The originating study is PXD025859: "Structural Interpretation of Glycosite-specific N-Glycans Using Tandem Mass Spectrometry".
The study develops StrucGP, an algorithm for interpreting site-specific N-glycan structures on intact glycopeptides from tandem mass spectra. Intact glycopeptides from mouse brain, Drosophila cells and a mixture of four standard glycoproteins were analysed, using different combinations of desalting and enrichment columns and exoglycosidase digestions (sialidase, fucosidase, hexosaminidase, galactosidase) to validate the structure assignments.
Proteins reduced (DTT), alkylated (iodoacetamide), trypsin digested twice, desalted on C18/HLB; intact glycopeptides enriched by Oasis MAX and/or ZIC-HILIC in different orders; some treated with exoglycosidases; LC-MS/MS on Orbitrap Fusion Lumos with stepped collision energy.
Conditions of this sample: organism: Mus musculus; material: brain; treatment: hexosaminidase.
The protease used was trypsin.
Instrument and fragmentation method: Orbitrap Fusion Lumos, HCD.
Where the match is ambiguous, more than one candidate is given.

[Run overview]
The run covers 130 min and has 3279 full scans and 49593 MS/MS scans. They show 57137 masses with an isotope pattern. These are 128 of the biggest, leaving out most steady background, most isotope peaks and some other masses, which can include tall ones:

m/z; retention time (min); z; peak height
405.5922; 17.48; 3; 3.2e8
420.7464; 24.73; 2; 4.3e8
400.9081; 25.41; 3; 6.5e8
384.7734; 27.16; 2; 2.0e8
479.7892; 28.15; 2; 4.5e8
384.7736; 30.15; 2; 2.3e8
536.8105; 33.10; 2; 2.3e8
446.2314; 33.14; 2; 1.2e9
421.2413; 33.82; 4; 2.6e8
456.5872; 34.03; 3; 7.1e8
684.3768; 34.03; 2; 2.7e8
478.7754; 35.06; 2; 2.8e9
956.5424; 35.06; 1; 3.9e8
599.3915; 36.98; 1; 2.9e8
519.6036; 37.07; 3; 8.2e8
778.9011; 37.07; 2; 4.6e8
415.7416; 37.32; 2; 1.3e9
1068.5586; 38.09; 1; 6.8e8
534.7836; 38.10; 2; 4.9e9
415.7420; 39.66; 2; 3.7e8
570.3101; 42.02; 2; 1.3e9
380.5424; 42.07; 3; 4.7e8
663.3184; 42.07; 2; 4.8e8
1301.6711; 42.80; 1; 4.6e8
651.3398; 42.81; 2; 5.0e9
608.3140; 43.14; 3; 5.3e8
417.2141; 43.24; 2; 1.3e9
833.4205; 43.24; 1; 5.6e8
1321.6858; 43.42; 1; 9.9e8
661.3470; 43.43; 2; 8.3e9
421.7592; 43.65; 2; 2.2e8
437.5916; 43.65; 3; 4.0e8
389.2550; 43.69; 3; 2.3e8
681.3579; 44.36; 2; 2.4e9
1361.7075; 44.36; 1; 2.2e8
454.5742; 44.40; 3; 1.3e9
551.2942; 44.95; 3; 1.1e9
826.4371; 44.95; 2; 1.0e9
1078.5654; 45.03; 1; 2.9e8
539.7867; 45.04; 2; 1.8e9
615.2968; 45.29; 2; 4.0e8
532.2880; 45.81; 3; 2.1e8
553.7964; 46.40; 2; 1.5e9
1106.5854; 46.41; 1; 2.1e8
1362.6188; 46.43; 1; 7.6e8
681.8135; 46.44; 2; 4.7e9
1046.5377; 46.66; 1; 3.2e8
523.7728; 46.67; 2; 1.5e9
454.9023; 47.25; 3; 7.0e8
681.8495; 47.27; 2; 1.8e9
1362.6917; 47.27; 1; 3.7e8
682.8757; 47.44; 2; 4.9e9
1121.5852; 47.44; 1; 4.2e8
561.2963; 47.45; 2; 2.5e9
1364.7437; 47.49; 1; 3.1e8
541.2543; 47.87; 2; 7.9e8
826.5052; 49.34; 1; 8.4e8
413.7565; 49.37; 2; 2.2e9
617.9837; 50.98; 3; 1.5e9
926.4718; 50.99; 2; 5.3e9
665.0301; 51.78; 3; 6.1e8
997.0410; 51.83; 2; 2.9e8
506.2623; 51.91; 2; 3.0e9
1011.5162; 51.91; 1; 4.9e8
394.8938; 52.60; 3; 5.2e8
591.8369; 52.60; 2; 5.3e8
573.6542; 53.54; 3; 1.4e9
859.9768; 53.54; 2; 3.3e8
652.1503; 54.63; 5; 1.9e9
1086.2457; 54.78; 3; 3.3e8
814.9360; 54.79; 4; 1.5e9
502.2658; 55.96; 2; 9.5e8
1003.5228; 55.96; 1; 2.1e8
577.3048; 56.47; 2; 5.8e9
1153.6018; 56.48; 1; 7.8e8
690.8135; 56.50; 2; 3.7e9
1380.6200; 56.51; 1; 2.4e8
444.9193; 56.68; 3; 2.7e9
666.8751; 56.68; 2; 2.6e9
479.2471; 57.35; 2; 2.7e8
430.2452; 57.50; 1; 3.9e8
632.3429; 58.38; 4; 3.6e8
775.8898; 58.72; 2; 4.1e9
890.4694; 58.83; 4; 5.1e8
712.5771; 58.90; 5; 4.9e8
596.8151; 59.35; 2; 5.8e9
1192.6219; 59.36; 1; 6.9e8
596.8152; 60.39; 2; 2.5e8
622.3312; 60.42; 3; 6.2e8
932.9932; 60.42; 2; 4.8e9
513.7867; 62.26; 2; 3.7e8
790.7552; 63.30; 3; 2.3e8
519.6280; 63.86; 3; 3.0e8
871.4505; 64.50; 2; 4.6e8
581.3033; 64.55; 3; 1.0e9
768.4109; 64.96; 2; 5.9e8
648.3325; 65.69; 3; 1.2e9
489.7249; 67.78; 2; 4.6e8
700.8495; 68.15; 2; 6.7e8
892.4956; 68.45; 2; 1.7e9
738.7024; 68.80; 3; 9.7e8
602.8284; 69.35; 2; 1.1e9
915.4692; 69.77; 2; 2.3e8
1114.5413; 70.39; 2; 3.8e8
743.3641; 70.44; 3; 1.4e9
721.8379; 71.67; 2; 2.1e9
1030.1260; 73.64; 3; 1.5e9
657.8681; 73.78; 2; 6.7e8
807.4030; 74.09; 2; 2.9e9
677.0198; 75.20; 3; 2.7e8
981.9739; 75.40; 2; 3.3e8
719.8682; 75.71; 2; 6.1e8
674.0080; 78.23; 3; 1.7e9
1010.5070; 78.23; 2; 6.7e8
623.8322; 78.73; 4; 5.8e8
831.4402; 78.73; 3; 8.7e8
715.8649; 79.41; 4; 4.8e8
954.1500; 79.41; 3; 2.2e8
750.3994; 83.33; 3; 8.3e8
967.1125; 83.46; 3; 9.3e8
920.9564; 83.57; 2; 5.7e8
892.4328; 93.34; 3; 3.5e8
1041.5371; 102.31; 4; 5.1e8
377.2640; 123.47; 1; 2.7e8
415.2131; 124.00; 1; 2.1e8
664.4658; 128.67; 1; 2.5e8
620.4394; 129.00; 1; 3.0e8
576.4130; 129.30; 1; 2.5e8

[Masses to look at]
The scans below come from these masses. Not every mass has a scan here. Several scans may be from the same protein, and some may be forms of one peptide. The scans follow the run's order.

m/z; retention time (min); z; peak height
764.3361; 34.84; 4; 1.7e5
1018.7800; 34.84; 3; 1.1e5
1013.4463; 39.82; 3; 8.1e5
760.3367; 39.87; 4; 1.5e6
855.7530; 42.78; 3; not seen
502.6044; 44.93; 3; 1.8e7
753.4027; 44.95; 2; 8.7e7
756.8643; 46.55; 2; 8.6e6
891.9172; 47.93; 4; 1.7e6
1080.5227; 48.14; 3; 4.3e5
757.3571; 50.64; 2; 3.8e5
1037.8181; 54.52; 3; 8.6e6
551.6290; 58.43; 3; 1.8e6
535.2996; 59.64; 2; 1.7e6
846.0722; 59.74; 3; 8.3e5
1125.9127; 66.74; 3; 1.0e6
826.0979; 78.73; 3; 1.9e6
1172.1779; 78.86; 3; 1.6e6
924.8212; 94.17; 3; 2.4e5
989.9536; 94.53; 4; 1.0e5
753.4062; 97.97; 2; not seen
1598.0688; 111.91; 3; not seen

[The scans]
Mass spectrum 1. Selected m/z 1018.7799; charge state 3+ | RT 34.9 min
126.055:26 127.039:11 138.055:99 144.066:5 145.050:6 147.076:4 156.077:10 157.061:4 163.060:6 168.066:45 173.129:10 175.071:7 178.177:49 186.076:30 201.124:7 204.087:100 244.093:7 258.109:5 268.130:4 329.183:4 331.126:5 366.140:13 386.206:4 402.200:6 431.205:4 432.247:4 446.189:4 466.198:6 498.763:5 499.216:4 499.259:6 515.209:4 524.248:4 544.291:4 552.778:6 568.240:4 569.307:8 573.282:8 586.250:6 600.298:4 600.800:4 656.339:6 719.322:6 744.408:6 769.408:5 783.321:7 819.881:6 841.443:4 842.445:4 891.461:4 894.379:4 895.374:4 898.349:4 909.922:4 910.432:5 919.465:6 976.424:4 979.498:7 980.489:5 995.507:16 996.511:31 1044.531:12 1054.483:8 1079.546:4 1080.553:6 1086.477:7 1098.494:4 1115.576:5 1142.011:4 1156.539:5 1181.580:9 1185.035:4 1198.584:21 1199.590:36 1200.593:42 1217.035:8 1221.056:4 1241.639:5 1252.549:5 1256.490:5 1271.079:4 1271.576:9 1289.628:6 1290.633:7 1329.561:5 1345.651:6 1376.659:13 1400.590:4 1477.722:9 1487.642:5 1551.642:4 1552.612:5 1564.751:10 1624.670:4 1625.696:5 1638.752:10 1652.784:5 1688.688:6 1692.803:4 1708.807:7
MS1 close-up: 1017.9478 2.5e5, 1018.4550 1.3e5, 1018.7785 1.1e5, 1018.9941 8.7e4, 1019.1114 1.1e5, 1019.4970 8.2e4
Sequence: SSSSTTASSSPSTVVHSAHSEAADSTEM(ox)GDK [0.90]
Protein: MAP kinase-activating death domain protein (Madd, Q80U28)
Peaks accounted for: 466.198 is y4, 783.321 is y7, 898.349 is y8, 1256.490 is y12, 1551.642 is y15, 1688.688 is y16, 894.379 is y17^2, 1086.477 is y21^2, 1217.035 is y24^2, 1252.549 is y25^2, 175.071 is b2, 402.200 is y4-CH4SO, 719.322 is y7-CH4SO, 976.424 is y10-CH4SO, 1329.561 is y13-CH4SO, 1400.590 is y14-CH4SO, 1054.483 is y21-CH4SO^2, 1185.035 is y24-CH4SO^2, 157.061 is b2-H2O, 244.093 is b3-H2O, 331.126 is b4-H2O, 147.076 is a2

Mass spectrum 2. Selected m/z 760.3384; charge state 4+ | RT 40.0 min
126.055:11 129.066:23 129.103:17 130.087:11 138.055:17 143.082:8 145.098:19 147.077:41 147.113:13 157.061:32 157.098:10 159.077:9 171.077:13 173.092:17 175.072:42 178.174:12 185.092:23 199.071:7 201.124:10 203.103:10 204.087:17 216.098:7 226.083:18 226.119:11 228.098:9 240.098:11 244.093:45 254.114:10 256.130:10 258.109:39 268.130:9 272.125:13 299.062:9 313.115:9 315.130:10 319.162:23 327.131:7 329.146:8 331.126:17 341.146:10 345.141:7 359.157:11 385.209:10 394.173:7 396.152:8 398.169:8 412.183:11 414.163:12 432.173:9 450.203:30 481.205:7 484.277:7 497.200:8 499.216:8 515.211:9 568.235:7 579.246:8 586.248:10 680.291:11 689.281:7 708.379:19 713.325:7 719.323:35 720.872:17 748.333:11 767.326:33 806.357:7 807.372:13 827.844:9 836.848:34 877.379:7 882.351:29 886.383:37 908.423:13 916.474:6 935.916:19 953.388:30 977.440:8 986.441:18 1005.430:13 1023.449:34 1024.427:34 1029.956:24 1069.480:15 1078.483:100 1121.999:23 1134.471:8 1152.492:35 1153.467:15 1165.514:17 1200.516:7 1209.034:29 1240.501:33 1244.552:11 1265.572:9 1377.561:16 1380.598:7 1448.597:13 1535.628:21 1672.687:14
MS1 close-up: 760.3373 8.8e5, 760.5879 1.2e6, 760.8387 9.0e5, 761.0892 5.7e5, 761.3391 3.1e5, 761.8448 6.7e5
Against scan 1, this peptide measures about 15.99 Da lighter. The peaks in common include scan 1's b2. Shifted by that mass: that scan's y4 to 450.203, y7 to 767.326, y8 to 882.351, y12 to 1240.501, y15 to 1535.628.
Sequence: SSSSTTASSSPSTVVHSAHSEAADSTEMGDK [0.99]
Protein: MAP kinase-activating death domain protein (Madd, Q80U28)
Peaks accounted for: 147.113 is y1, 319.162 is y3, 450.203 is y4, 579.246 is y5, 680.291 is y6, 767.326 is y7, 882.351 is y8, 953.388 is y9, 1024.427 is y10, 1153.467 is y11, 1240.501 is y12, 1377.561 is y13, 689.281 is y13^2, 1448.597 is y14, 1535.628 is y15, 1672.687 is y16, 836.848 is y16^2, 886.383 is y17^2, 935.916 is y18^2, 986.441 is y19^2, 1029.956 is y20^2, 1078.483 is y21^2, 719.323 is y21^3, 1121.999 is y22^2, 748.333 is y22^3, 1165.514 is y23^2, 1209.034 is y24^2, 806.357 is y24^3, 1244.552 is y25^2, 175.072 is b2, 129.103 is y1-H2O, 130.087 is y1-NH3, 568.235 is y11-H2O^2, 827.844 is y16-H2O^2, 877.379 is y17-H2O^2, 977.440 is y19-H2O^2, 1069.480 is y21-H2O^2, 1200.516 is y24-NH3^2, 1380.598 is y28-NH3^2, 157.061 is b2-H2O, 244.093 is b3-H2O, 331.126 is b4-H2O, 432.173 is b5-H2O, 147.077 is a2, 143.082 is int. AA, 145.098 is int. TA-CO, 157.098 is int. SP-CO, 159.077 is int. AS, 173.092 is int. TA, 185.092 is int. SP, 201.124 is int. TV, 203.103 is int. TT, 254.114 is int. SSP-H2O, 258.109 is int. AAD, 272.125 is int. SSP, 345.141 is int. AADS, 359.157 is int. SSSP, 385.209 is int. PSTV, 484.277 is int. PSTVV

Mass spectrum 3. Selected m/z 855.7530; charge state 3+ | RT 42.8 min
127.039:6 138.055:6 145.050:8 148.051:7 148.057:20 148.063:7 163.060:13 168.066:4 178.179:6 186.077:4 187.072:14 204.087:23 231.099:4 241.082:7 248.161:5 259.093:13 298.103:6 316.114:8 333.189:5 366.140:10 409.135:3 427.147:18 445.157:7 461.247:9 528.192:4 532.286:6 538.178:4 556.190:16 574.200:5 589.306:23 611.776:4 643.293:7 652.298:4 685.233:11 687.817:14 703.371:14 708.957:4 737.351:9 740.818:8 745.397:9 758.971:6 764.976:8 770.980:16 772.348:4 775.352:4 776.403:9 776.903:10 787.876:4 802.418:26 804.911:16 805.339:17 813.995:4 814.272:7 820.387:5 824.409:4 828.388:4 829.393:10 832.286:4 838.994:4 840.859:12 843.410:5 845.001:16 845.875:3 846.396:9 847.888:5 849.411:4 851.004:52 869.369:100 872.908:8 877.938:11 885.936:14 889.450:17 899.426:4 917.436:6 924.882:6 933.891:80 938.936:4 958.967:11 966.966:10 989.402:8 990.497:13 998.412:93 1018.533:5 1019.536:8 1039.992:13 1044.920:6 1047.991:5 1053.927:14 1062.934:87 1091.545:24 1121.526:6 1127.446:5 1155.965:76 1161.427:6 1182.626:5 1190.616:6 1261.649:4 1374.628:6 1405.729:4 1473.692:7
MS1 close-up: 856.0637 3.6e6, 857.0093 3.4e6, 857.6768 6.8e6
Sequence: STAGTGASAAAAGGGGSAAVTTSGGVGAGAGTR as its M+1 isotope [0.90]
Protein: Arf-GAP with GTPase, ANK repeat and PH domain-containing protein 2 (Agap2, Q3UHD9)
Peaks accounted for: 333.189 is y3, 461.247 is y5, 532.286 is y6, 589.306 is y7, 745.397 is y9, 802.418 is y10, 889.450 is y11, 990.497 is y12, 1091.545 is y13, 1190.616 is y14, 1261.649 is y15, 824.409 is y21^2, 775.352 is b10, 846.396 is b11, 917.436 is b12, 1374.628 is b19, 1473.692 is b20, 828.388 is b11-H2O, 899.426 is b12-H2O, 849.411 is precursor-H2O^3, 829.393 is b11-H2O+i

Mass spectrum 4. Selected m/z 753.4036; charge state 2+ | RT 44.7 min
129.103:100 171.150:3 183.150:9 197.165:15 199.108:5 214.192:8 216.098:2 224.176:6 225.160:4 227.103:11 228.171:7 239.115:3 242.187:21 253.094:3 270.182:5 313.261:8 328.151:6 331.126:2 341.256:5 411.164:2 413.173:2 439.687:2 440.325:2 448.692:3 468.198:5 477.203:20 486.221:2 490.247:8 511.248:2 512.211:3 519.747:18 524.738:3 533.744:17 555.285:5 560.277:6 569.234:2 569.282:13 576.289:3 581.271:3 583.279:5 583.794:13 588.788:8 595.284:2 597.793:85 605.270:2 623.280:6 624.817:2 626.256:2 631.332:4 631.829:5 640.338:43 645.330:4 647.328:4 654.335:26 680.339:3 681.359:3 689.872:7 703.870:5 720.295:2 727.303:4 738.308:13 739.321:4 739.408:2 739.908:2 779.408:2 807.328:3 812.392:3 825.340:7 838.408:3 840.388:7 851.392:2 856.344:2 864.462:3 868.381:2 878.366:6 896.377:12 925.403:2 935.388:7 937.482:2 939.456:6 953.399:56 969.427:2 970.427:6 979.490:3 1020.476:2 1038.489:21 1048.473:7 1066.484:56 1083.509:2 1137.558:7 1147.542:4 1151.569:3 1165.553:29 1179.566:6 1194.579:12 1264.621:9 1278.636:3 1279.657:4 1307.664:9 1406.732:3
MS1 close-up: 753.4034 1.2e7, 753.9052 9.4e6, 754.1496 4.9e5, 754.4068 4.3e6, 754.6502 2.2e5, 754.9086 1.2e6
Sequence: VKLRAEEVESMSK [0.90]
Protein: Fas-binding factor 1 (FBF1, Q8TES7, Homo sapiens)
Peaks accounted for: 1165.553 is y10, 583.279 is y10^2, 1278.636 is y11, 1406.732 is y12, 703.870 is y12^2, 228.171 is b2, 341.256 is b3, 129.103 is y1-H2O, 1147.542 is y10-H2O, 313.261 is a3

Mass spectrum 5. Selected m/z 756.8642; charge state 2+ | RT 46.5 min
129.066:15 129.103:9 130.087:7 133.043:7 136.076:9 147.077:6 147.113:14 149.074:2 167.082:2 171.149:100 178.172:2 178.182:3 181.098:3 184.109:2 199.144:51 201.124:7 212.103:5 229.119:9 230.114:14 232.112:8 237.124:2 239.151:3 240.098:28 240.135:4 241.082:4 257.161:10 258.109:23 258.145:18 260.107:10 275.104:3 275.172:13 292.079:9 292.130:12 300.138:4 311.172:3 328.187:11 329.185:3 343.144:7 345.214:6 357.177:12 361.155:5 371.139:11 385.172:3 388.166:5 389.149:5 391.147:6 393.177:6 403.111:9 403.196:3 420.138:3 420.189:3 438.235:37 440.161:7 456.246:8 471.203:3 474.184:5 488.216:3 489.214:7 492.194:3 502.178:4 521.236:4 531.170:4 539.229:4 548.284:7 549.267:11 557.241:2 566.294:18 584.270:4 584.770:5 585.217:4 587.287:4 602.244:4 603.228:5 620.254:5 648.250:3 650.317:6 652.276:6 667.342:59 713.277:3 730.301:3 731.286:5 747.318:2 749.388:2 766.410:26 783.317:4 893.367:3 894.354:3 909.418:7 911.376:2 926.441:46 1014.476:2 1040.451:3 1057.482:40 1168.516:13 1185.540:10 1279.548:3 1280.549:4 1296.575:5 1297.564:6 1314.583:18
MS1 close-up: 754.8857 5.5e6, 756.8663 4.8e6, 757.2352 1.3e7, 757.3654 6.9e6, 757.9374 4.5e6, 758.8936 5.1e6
Sequence: VVEQMC(cam)VTQYQK [0.99]
Protein: Major prion protein (Prnp, P04925)
Peaks accounted for: 147.113 is y1, 275.172 is y2, 438.235 is y3, 566.294 is y4, 667.342 is y5, 766.410 is y6, 926.441 is y7, 1057.482 is y8, 1185.540 is y9, 1314.583 is y10, 199.144 is b2, 328.187 is b3, 456.246 is b4, 587.287 is b5, 747.318 is b6, 129.103 is y1-H2O, 130.087 is y1-NH3, 257.161 is y2-H2O, 258.145 is y2-NH3, 548.284 is y4-H2O, 549.267 is y4-NH3, 650.317 is y5-NH3, 749.388 is y6-NH3, 909.418 is y7-NH3, 1040.451 is y8-NH3, 1168.516 is y9-NH3, 584.270 is y9-H2O^2, 1296.575 is y10-H2O, 1297.564 is y10-NH3, 171.149 is a2, 201.124 is int. VT, 212.103 is int. TQ-H2O, 229.119 is int. VE, 230.114 is int. TQ, 232.112 is int. QM-CO, 240.098 is int. EQ-H2O, 258.109 is int. EQ, 260.107 is int. QM, 292.079 is int. MC(cam), 292.130 is int. QY, 311.172 is int. VTQ-H2O, 329.185 is int. VTQ, 343.144 is int. C(cam)VT-H2O, 357.177 is int. VEQ, 361.155 is int. C(cam)VT, 371.139 is int. EQM-H2O, 389.149 is int. EQM, 391.147 is int. MC(cam)V, 393.177 is int. TQY, 420.138 is int. QMC(cam), 420.189 is int. QYQ, 488.216 is int. VEQM, 489.214 is int. C(cam)VTQ, 492.194 is int. MC(cam)VT, 521.236 is int. TQYQ, 133.043 is imm C(cam), 136.076 is imm Y, 584.770 is y9-H2O^2+i

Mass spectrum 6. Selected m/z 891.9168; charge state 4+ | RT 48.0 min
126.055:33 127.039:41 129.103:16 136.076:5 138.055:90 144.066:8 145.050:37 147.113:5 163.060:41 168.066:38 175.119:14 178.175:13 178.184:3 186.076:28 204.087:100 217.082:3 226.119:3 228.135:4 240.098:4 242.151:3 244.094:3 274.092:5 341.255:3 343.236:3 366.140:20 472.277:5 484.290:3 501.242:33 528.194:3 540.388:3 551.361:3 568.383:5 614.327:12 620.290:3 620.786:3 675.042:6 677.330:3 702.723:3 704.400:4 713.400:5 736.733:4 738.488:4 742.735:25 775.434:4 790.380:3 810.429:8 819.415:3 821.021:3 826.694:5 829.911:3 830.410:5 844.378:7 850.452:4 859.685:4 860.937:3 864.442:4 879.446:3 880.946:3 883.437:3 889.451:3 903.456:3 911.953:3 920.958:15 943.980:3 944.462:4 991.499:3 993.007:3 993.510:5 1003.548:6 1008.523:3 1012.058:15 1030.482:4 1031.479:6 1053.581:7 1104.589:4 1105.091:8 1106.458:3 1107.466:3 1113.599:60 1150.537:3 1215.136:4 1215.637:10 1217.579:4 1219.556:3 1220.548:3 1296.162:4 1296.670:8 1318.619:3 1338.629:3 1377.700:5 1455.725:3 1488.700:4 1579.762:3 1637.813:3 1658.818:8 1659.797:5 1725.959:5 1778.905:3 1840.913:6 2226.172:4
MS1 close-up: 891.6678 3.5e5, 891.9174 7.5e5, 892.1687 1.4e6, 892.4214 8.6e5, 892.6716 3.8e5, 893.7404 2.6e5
Sequence: KLVQVGIYN(HexNAc2Hex7)GTHVIPNDR as its M+1 isotope [0.90]
Protein: Glutamate receptor ionotropic, NMDA 1 (Grin1, P35438)
Peaks accounted for: 175.119 is y1, 501.242 is y4, 614.327 is y5, 713.400 is y6, 850.452 is y7, 1008.523 is y9, 1455.725 is y13, 341.255 is b3, 568.383 is b5, 738.488 is b7, 991.499 is y9-NH3, 551.361 is b5-NH3, 540.388 is a5, 138.055 is HexNAc fragment, 144.066 is HexNAc fragment, 168.066 is HexNAc-2H2O, 186.076 is HexNAc-H2O, 204.087 is HexNAc, 366.140 is HexHexNAc, 528.194 is Hex2HexNAc, 675.042 is Y0^3, 742.735 is Y1^3, 810.429 is Y2^3, 864.442 is Y3^3, 1012.058 is Y0^2, 1113.599 is Y1^2, 1215.136 is Y2^2, 1296.162 is Y3^2, 228.135 is int. VQ, 136.076 is imm Y, 1215.637 is Y2^2+i, 1296.670 is Y3^2+i

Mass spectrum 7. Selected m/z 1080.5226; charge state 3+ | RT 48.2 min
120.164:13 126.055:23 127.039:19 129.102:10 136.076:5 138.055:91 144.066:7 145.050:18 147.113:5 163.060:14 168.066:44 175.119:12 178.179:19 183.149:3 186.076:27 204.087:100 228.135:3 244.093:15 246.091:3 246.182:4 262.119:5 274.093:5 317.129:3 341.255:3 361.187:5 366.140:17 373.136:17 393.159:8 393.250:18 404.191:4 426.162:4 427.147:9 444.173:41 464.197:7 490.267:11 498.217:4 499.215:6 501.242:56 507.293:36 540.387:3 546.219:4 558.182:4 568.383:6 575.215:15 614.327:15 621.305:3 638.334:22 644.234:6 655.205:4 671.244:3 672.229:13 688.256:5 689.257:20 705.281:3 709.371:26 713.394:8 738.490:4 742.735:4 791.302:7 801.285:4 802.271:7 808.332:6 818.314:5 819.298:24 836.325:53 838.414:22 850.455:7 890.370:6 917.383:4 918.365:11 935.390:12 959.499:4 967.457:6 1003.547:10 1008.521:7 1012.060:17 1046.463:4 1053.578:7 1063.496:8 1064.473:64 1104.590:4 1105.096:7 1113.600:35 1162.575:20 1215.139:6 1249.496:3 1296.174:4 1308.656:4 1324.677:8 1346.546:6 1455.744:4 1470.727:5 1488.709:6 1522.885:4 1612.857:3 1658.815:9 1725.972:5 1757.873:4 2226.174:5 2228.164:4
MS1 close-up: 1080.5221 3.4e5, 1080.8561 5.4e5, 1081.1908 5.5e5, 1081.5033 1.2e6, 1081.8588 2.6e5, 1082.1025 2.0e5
Sequence: KLVQVGIYN(HexNAc2Hex5)GTHVIPNDR [0.90]
Protein: Glutamate receptor ionotropic, NMDA 1 (Grin1, P35438)
Peaks accounted for: 175.119 is y1, 404.191 is y3, 501.242 is y4, 614.327 is y5, 713.394 is y6, 850.455 is y7, 1008.521 is y9, 1455.744 is y13, 341.255 is b3, 568.383 is b5, 738.490 is b7, 1522.885 is b14, 540.387 is a5, 138.055 is HexNAc fragment, 144.066 is HexNAc fragment, 168.066 is HexNAc-2H2O, 186.076 is HexNAc-H2O, 204.087 is HexNAc, 366.140 is HexHexNAc, 742.735 is Y1^3, 1012.060 is Y0^2, 1113.600 is Y1^2, 1215.139 is Y2^2, 1296.174 is Y3^2, 2226.174 is Y1, 136.076 is imm Y

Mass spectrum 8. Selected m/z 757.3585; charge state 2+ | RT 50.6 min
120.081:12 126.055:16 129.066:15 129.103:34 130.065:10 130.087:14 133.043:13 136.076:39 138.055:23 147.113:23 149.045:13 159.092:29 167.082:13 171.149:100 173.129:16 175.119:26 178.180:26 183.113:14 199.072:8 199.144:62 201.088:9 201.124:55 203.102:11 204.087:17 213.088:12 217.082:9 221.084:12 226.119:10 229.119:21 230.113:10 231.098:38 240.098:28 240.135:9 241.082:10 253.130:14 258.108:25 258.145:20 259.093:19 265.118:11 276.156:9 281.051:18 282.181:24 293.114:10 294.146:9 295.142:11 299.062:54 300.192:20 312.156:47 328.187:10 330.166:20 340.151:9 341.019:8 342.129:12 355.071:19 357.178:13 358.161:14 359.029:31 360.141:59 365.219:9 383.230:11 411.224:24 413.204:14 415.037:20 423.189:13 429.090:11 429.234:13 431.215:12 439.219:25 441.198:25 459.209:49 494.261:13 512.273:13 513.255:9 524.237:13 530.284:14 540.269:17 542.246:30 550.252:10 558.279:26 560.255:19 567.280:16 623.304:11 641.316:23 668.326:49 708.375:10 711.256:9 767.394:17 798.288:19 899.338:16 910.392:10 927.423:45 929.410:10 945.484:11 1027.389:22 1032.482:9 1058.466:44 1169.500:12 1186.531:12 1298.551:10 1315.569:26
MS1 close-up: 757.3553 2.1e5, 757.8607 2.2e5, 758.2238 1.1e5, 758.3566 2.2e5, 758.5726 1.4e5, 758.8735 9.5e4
Relative to scan 5, this peptide measures about 0.99 Da heavier. Shared peaks include scan 5's b2, b3 and y1. Moved by the same mass: that scan's y2 to 276.156, y3 to 439.219, y4 to 567.280, y5 to 668.326, y6 to 767.394.
Sequence: VVEQMC(cam)VTQYQ(deam)K [0.99]
Protein: Major prion protein (Prnp, P04925)
Peaks accounted for: 147.113 is y1, 276.156 is y2, 439.219 is y3, 567.280 is y4, 668.326 is y5, 767.394 is y6, 927.423 is y7, 1058.466 is y8, 1186.531 is y9, 1315.569 is y10, 199.144 is b2, 328.187 is b3, 129.103 is y1-H2O, 130.087 is y1-NH3, 258.145 is y2-H2O, 550.252 is y4-NH3, 910.392 is y7-NH3, 1169.500 is y9-NH3, 1298.551 is y10-NH3, 171.149 is a2, 300.192 is a3, 357.178 is int. VEQ, 133.043 is imm C(cam), 136.076 is imm Y

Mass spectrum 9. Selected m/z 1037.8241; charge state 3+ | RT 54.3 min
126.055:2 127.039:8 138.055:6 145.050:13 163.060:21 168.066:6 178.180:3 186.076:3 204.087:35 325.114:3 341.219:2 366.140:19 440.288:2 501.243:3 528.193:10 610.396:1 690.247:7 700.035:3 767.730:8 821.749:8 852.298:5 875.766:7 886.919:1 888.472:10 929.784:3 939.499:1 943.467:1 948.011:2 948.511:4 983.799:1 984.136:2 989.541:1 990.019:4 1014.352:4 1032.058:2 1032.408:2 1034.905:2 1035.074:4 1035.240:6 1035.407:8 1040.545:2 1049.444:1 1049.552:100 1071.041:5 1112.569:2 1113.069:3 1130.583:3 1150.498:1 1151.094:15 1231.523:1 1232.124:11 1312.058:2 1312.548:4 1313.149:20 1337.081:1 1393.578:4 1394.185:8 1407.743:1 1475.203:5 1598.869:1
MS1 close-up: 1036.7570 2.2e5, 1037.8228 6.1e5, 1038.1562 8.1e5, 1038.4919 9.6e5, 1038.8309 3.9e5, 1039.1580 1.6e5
Sequence: LVQVGIYN(HexNAc2Hex5)GTHVIPNDR [0.90]
Protein: Glutamate receptor ionotropic, NMDA 1 (Grin1, P35438)
Peaks accounted for: 501.243 is y4, 341.219 is b3, 440.288 is b4, 610.396 is b6, 138.055 is HexNAc fragment, 168.066 is HexNAc-2H2O, 186.076 is HexNAc-H2O, 204.087 is HexNAc, 366.140 is HexHexNAc, 528.193 is Hex2HexNAc, 700.035 is Y1^3, 767.730 is Y2^3, 821.749 is Y3^3, 875.766 is Y4^3, 929.784 is Y5^3, 948.011 is Y0^2, 1049.552 is Y1^2, 1151.094 is Y2^2, 1232.124 is Y3^2, 1313.149 is Y4^2, 1394.185 is Y5^2, 948.511 is Y0^2+i

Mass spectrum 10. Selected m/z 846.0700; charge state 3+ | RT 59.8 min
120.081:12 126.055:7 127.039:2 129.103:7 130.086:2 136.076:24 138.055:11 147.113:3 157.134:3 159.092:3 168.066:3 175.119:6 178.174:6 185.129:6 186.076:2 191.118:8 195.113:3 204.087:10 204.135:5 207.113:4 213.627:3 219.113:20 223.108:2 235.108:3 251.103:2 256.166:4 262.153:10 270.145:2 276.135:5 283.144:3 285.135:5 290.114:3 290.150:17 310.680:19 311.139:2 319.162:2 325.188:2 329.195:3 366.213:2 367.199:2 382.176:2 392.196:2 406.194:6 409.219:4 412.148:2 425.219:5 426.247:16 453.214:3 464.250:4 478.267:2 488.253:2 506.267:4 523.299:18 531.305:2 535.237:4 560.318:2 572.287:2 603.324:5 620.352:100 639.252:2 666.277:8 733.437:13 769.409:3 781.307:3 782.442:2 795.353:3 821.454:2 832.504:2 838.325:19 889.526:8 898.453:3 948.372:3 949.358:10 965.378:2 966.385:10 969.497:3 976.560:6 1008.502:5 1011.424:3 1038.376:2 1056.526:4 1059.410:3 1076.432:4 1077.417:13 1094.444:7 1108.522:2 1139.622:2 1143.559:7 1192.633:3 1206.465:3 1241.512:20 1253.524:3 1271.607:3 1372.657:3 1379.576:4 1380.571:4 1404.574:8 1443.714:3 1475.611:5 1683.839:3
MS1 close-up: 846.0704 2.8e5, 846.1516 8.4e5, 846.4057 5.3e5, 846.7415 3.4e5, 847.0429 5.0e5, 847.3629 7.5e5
Sequence: LAASYSSDSENQGSYSGVIPPPPGR [0.99]
Protein: RalBP1-associated Eps domain-containing protein 1 (Reps1, O54916)
Peaks accounted for: 175.119 is y1, 329.195 is y3, 426.247 is y4, 213.627 is y4^2, 523.299 is y5, 262.153 is y5^2, 620.352 is y6, 310.680 is y6^2, 733.437 is y7, 832.504 is y8, 889.526 is y9, 976.560 is y10, 1139.622 is y11, 185.129 is b2, 256.166 is b3, 795.353 is b8, 1011.424 is b10, 1253.524 is b12, 409.219 is y4-NH3, 603.324 is y6-NH3, 325.188 is b4-H2O, 488.253 is b5-H2O, 1379.576 is b14-H2O, 157.134 is a2, 195.113 is int. PP, 223.108 is int. SY-CO, 251.103 is int. SY, 136.076 is imm Y, 1380.571 is b14-H2O+i

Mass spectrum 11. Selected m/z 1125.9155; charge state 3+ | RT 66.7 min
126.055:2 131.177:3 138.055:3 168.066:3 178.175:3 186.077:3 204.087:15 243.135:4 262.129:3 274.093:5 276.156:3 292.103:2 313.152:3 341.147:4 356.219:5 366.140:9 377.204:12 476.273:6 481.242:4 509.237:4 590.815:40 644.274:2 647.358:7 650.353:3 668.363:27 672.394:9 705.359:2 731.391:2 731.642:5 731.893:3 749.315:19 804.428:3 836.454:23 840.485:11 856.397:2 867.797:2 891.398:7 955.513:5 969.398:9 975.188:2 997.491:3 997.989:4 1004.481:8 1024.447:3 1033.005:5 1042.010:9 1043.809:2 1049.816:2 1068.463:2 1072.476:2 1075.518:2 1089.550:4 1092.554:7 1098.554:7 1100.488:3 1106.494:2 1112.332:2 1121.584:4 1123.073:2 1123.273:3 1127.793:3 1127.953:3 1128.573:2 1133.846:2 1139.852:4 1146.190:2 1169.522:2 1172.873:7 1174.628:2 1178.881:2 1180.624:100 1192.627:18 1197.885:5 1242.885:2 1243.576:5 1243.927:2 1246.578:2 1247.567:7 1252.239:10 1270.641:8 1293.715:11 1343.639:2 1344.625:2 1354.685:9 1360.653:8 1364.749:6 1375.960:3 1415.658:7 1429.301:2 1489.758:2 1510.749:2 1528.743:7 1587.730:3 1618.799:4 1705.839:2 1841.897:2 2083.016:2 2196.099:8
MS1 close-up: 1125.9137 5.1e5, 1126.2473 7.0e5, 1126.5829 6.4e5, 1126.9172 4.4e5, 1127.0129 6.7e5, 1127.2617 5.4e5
Sequence: not identified

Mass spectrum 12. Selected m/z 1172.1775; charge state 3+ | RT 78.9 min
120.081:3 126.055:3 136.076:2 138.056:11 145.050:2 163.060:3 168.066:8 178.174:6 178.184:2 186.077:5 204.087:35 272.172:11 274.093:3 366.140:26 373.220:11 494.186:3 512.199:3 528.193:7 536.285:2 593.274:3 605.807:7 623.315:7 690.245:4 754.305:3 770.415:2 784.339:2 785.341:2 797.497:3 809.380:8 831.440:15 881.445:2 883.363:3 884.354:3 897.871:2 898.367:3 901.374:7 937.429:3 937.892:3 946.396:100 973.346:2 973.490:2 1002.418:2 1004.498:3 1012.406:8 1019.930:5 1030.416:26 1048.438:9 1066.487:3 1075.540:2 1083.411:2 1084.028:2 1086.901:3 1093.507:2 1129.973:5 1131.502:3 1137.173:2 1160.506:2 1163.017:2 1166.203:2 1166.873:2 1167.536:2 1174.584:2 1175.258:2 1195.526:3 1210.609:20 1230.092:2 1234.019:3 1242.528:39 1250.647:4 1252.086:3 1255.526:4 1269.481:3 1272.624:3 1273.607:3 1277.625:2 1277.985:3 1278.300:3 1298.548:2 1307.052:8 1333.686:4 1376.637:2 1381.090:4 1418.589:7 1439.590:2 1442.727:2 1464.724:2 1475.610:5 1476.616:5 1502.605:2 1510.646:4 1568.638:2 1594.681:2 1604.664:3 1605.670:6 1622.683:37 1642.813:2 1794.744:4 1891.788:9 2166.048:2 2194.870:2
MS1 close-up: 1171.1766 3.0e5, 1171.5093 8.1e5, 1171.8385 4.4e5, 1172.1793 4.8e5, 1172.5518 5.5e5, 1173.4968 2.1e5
Sequence: TYDNPYFEPQYGFPPEEDEEEQGESYTPR as its M+1 isotope [0.90]
Protein: MAP kinase-activating death domain protein (Madd, Q80U28)
Peaks accounted for: 272.172 is y2, 373.220 is y3, 536.285 is y4, 623.315 is y5, 809.380 is y7, 1066.487 is y9, 1195.526 is y10, 1439.590 is y12, 1568.638 is y13, 1794.744 is y15, 897.871 is y15^2, 1891.788 is y16, 946.396 is y16^2, 1019.930 is y17^2, 1048.438 is y18^2, 1129.973 is y19^2, 1242.528 is y21^2, 1307.052 is y22^2, 1510.646 is y25^2, 494.186 is b4, 754.305 is b6, 901.374 is b7, 1030.416 is b8, 1255.526 is b10, 1418.589 is b11, 1475.610 is b12, 1622.683 is b13, 1234.019 is y21-NH3^2, 1298.548 is y22-NH3^2, 883.363 is b7-H2O, 884.354 is b7-NH3, 1012.406 is b8-H2O, 1604.664 is b13-H2O, 1002.418 is a8, 1594.681 is a13, 593.274 is int. PQYGF, 120.081 is imm F, 136.076 is imm Y, 898.367 is y15^2+i, 1476.616 is b12+i, 1605.670 is b13-H2O+i

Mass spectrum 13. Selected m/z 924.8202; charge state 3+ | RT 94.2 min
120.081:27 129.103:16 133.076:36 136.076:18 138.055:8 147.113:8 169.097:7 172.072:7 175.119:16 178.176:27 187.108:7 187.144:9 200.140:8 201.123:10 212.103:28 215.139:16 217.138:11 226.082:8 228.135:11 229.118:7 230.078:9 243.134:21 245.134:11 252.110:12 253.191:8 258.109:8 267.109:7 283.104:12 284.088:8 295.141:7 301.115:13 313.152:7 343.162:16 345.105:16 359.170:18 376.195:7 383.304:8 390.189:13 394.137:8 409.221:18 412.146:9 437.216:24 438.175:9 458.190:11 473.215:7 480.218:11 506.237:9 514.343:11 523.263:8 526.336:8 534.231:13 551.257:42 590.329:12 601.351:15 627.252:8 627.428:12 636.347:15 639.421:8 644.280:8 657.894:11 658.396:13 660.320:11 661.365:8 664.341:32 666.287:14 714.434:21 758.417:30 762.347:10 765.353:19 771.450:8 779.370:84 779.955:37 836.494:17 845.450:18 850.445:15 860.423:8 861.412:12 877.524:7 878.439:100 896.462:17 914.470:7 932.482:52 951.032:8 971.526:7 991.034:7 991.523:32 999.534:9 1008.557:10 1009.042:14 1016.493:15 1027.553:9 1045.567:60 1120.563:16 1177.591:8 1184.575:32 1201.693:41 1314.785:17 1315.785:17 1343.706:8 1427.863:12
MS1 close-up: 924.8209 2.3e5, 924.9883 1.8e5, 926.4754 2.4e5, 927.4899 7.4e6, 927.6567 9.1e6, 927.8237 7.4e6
Sequence: LGEHNIDVLEGNEQFINAAKIITHP [0.90]
Protein: Trypsin (P00761, Sus scrofa), a common contaminant
Peaks accounted for: 437.216 is b4, 551.257 is b5, 664.341 is b6, 779.370 is b7, 390.189 is b7^2, 878.439 is b8, 991.523 is b9, 1120.563 is b10, 1177.591 is b11, 534.231 is b5-NH3, 762.347 is b7-NH3, 860.423 is b8-H2O, 861.412 is b8-NH3, 409.221 is a4, 523.263 is a5, 636.347 is a6, 850.445 is a8, 283.104 is int. EGN-H2O, 301.115 is int. EGN, 343.162 is int. NID, 438.175 is int. GEHN, 480.218 is int. HNID, 120.081 is imm F

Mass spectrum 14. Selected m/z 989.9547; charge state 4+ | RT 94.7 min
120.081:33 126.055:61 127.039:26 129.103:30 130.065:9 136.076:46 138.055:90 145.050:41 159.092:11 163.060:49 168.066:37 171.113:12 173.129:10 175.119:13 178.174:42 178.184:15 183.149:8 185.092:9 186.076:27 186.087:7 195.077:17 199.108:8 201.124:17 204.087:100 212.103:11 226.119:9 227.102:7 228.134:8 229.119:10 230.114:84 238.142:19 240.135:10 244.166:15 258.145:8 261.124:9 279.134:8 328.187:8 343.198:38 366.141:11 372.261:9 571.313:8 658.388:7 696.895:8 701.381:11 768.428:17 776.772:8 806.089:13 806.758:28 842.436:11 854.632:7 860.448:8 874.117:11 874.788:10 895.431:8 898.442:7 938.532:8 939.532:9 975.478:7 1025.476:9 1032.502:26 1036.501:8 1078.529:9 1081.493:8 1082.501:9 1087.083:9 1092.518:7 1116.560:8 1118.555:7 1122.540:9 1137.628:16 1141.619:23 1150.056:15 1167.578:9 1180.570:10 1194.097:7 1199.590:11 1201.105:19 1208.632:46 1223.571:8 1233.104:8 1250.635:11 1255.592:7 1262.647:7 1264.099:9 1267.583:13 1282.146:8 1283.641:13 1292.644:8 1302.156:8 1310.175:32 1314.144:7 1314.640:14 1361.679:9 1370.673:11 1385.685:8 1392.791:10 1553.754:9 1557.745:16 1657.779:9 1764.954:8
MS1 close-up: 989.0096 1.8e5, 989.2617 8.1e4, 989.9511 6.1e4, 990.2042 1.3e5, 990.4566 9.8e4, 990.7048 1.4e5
Sequence: N(HexNAc2Hex7)ESAHISDAVGVVAQAVHELLEK [0.90]
Protein: Glutamate receptor ionotropic, NMDA 1 (Grin1, P35438)
Peaks accounted for: 768.428 is y6, 938.532 is y8, 1137.628 is y10, 1392.791 is y13, 696.895 is y13^2, 1764.954 is y17, 939.532 is y18^2, 1087.083 is y21^2, 1081.493 is b11, 1180.570 is b12, 129.103 is y1-H2O, 258.145 is y2-H2O, 138.055 is HexNAc fragment, 168.066 is HexNAc-2H2O, 186.076 is HexNAc-H2O, 204.087 is HexNAc, 366.141 is HexHexNAc, 806.089 is Y0^3, 1208.632 is Y0^2, 1310.175 is Y1^2, 228.134 is int. AVG, 1082.501 is b11+i

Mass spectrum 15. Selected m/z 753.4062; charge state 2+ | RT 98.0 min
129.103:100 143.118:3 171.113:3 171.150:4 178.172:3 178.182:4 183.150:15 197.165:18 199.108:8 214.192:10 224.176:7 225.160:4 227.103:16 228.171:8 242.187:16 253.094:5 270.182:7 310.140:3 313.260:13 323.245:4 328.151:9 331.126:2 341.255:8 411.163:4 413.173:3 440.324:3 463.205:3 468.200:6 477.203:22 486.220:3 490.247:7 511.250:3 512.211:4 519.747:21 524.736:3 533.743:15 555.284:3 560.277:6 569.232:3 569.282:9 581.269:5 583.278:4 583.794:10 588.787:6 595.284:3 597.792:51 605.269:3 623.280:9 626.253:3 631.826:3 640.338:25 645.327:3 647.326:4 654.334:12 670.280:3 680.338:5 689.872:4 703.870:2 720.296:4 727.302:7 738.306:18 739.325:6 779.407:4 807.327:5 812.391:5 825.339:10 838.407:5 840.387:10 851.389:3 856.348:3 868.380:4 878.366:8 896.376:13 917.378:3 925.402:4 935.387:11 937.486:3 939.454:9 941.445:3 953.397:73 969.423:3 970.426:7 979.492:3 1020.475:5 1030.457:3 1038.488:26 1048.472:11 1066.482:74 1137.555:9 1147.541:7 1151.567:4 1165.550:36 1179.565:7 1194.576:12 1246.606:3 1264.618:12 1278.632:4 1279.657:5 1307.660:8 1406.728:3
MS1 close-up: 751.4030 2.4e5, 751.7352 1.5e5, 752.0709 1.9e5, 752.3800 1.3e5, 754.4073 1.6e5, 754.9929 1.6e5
Same precursor as scan 4, but 53 min later. The peaks in common include scan 4's b2, b3, y10, y10^2, y11, y12 and y12^2.
Sequence: VKLRAEEVESMSK [0.90]
Protein: Fas-binding factor 1 (FBF1, Q8TES7, Homo sapiens)
Peaks accounted for: 581.269 is y5, 680.338 is y6, 1165.550 is y10, 583.278 is y10^2, 1278.632 is y11, 1406.728 is y12, 703.870 is y12^2, 228.171 is b2, 341.255 is b3, 129.103 is y1-H2O, 1147.541 is y10-H2O, 323.245 is b3-H2O, 313.260 is a3

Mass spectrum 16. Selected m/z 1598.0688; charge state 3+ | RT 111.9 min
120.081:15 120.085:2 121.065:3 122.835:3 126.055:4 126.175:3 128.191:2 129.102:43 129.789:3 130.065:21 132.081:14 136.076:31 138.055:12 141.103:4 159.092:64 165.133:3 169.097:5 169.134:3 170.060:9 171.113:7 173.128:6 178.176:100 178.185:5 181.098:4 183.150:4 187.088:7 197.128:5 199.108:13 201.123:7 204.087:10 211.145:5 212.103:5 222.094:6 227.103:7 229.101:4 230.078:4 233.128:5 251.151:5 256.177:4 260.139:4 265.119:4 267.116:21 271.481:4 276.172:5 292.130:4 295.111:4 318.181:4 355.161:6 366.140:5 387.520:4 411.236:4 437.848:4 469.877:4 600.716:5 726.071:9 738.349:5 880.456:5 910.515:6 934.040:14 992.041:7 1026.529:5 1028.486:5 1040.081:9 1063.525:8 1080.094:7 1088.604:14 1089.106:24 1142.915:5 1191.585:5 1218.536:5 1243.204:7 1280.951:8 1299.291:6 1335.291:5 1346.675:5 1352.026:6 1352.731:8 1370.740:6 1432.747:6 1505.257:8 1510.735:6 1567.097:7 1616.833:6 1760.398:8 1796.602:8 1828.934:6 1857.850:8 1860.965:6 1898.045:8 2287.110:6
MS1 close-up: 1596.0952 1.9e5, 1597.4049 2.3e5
Sequence: none found

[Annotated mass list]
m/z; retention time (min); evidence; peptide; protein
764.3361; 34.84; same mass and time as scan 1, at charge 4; SSSSTTASSSPSTVVHSAHSEAADSTEM(ox)GDK; Madd
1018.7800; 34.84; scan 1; SSSSTTASSSPSTVVHSAHSEAADSTEM(ox)GDK; Madd
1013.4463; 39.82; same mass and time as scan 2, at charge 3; SSSSTTASSSPSTVVHSAHSEAADSTEMGDK; Madd
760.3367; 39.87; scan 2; SSSSTTASSSPSTVVHSAHSEAADSTEMGDK; Madd
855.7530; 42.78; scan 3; STAGTGASAAAAGGGGSAAVTTSGGVGAGAGTR as its M+1 isotope; Agap2
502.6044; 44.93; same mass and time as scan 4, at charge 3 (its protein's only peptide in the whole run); VKLRAEEVESMSK; FBF1 (rests on one peptide)
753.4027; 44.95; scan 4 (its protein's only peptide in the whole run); VKLRAEEVESMSK; FBF1 (rests on one peptide)
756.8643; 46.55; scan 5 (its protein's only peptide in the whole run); VVEQMC(cam)VTQYQK; Prnp (rests on one peptide)
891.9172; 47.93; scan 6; KLVQVGIYN(HexNAc2Hex7)GTHVIPNDR as its M+1 isotope; Grin1
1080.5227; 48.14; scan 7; KLVQVGIYN(HexNAc2Hex5)GTHVIPNDR; Grin1
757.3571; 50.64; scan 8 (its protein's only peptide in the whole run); VVEQMC(cam)VTQYQ(deam)K; Prnp (rests on one peptide)
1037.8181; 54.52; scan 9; LVQVGIYN(HexNAc2Hex5)GTHVIPNDR; Grin1
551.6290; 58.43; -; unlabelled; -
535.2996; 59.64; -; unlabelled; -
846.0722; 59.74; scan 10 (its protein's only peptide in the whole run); LAASYSSDSENQGSYSGVIPPPPGR; Reps1 (rests on one peptide)
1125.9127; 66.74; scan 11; unlabelled; -
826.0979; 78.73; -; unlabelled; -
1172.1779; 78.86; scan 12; TYDNPYFEPQYGFPPEEDEEEQGESYTPR as its M+1 isotope; Madd
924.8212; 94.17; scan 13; LGEHNIDVLEGNEQFINAAKIITHP; Trypsin (P00761) of Sus scrofa, a contaminant
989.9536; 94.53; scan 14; N(HexNAc2Hex7)ESAHISDAVGVVAQAVHELLEK; Grin1
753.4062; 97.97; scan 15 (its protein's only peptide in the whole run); VKLRAEEVESMSK; FBF1 (rests on one peptide)
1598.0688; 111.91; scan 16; unlabelled; -

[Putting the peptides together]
- Scans 1, 2 and 12: 2 peptides of MAP kinase-activating death domain protein (Madd, Q80U28). These scans cover residues 699-729 and 766-794 of its 1577 residues.
- Scans 6, 7, 9 and 14: 3 peptides of Glutamate receptor ionotropic, NMDA 1 (Grin1, P35438). These scans cover residues 276-298 and 360-377 of its 938 residues.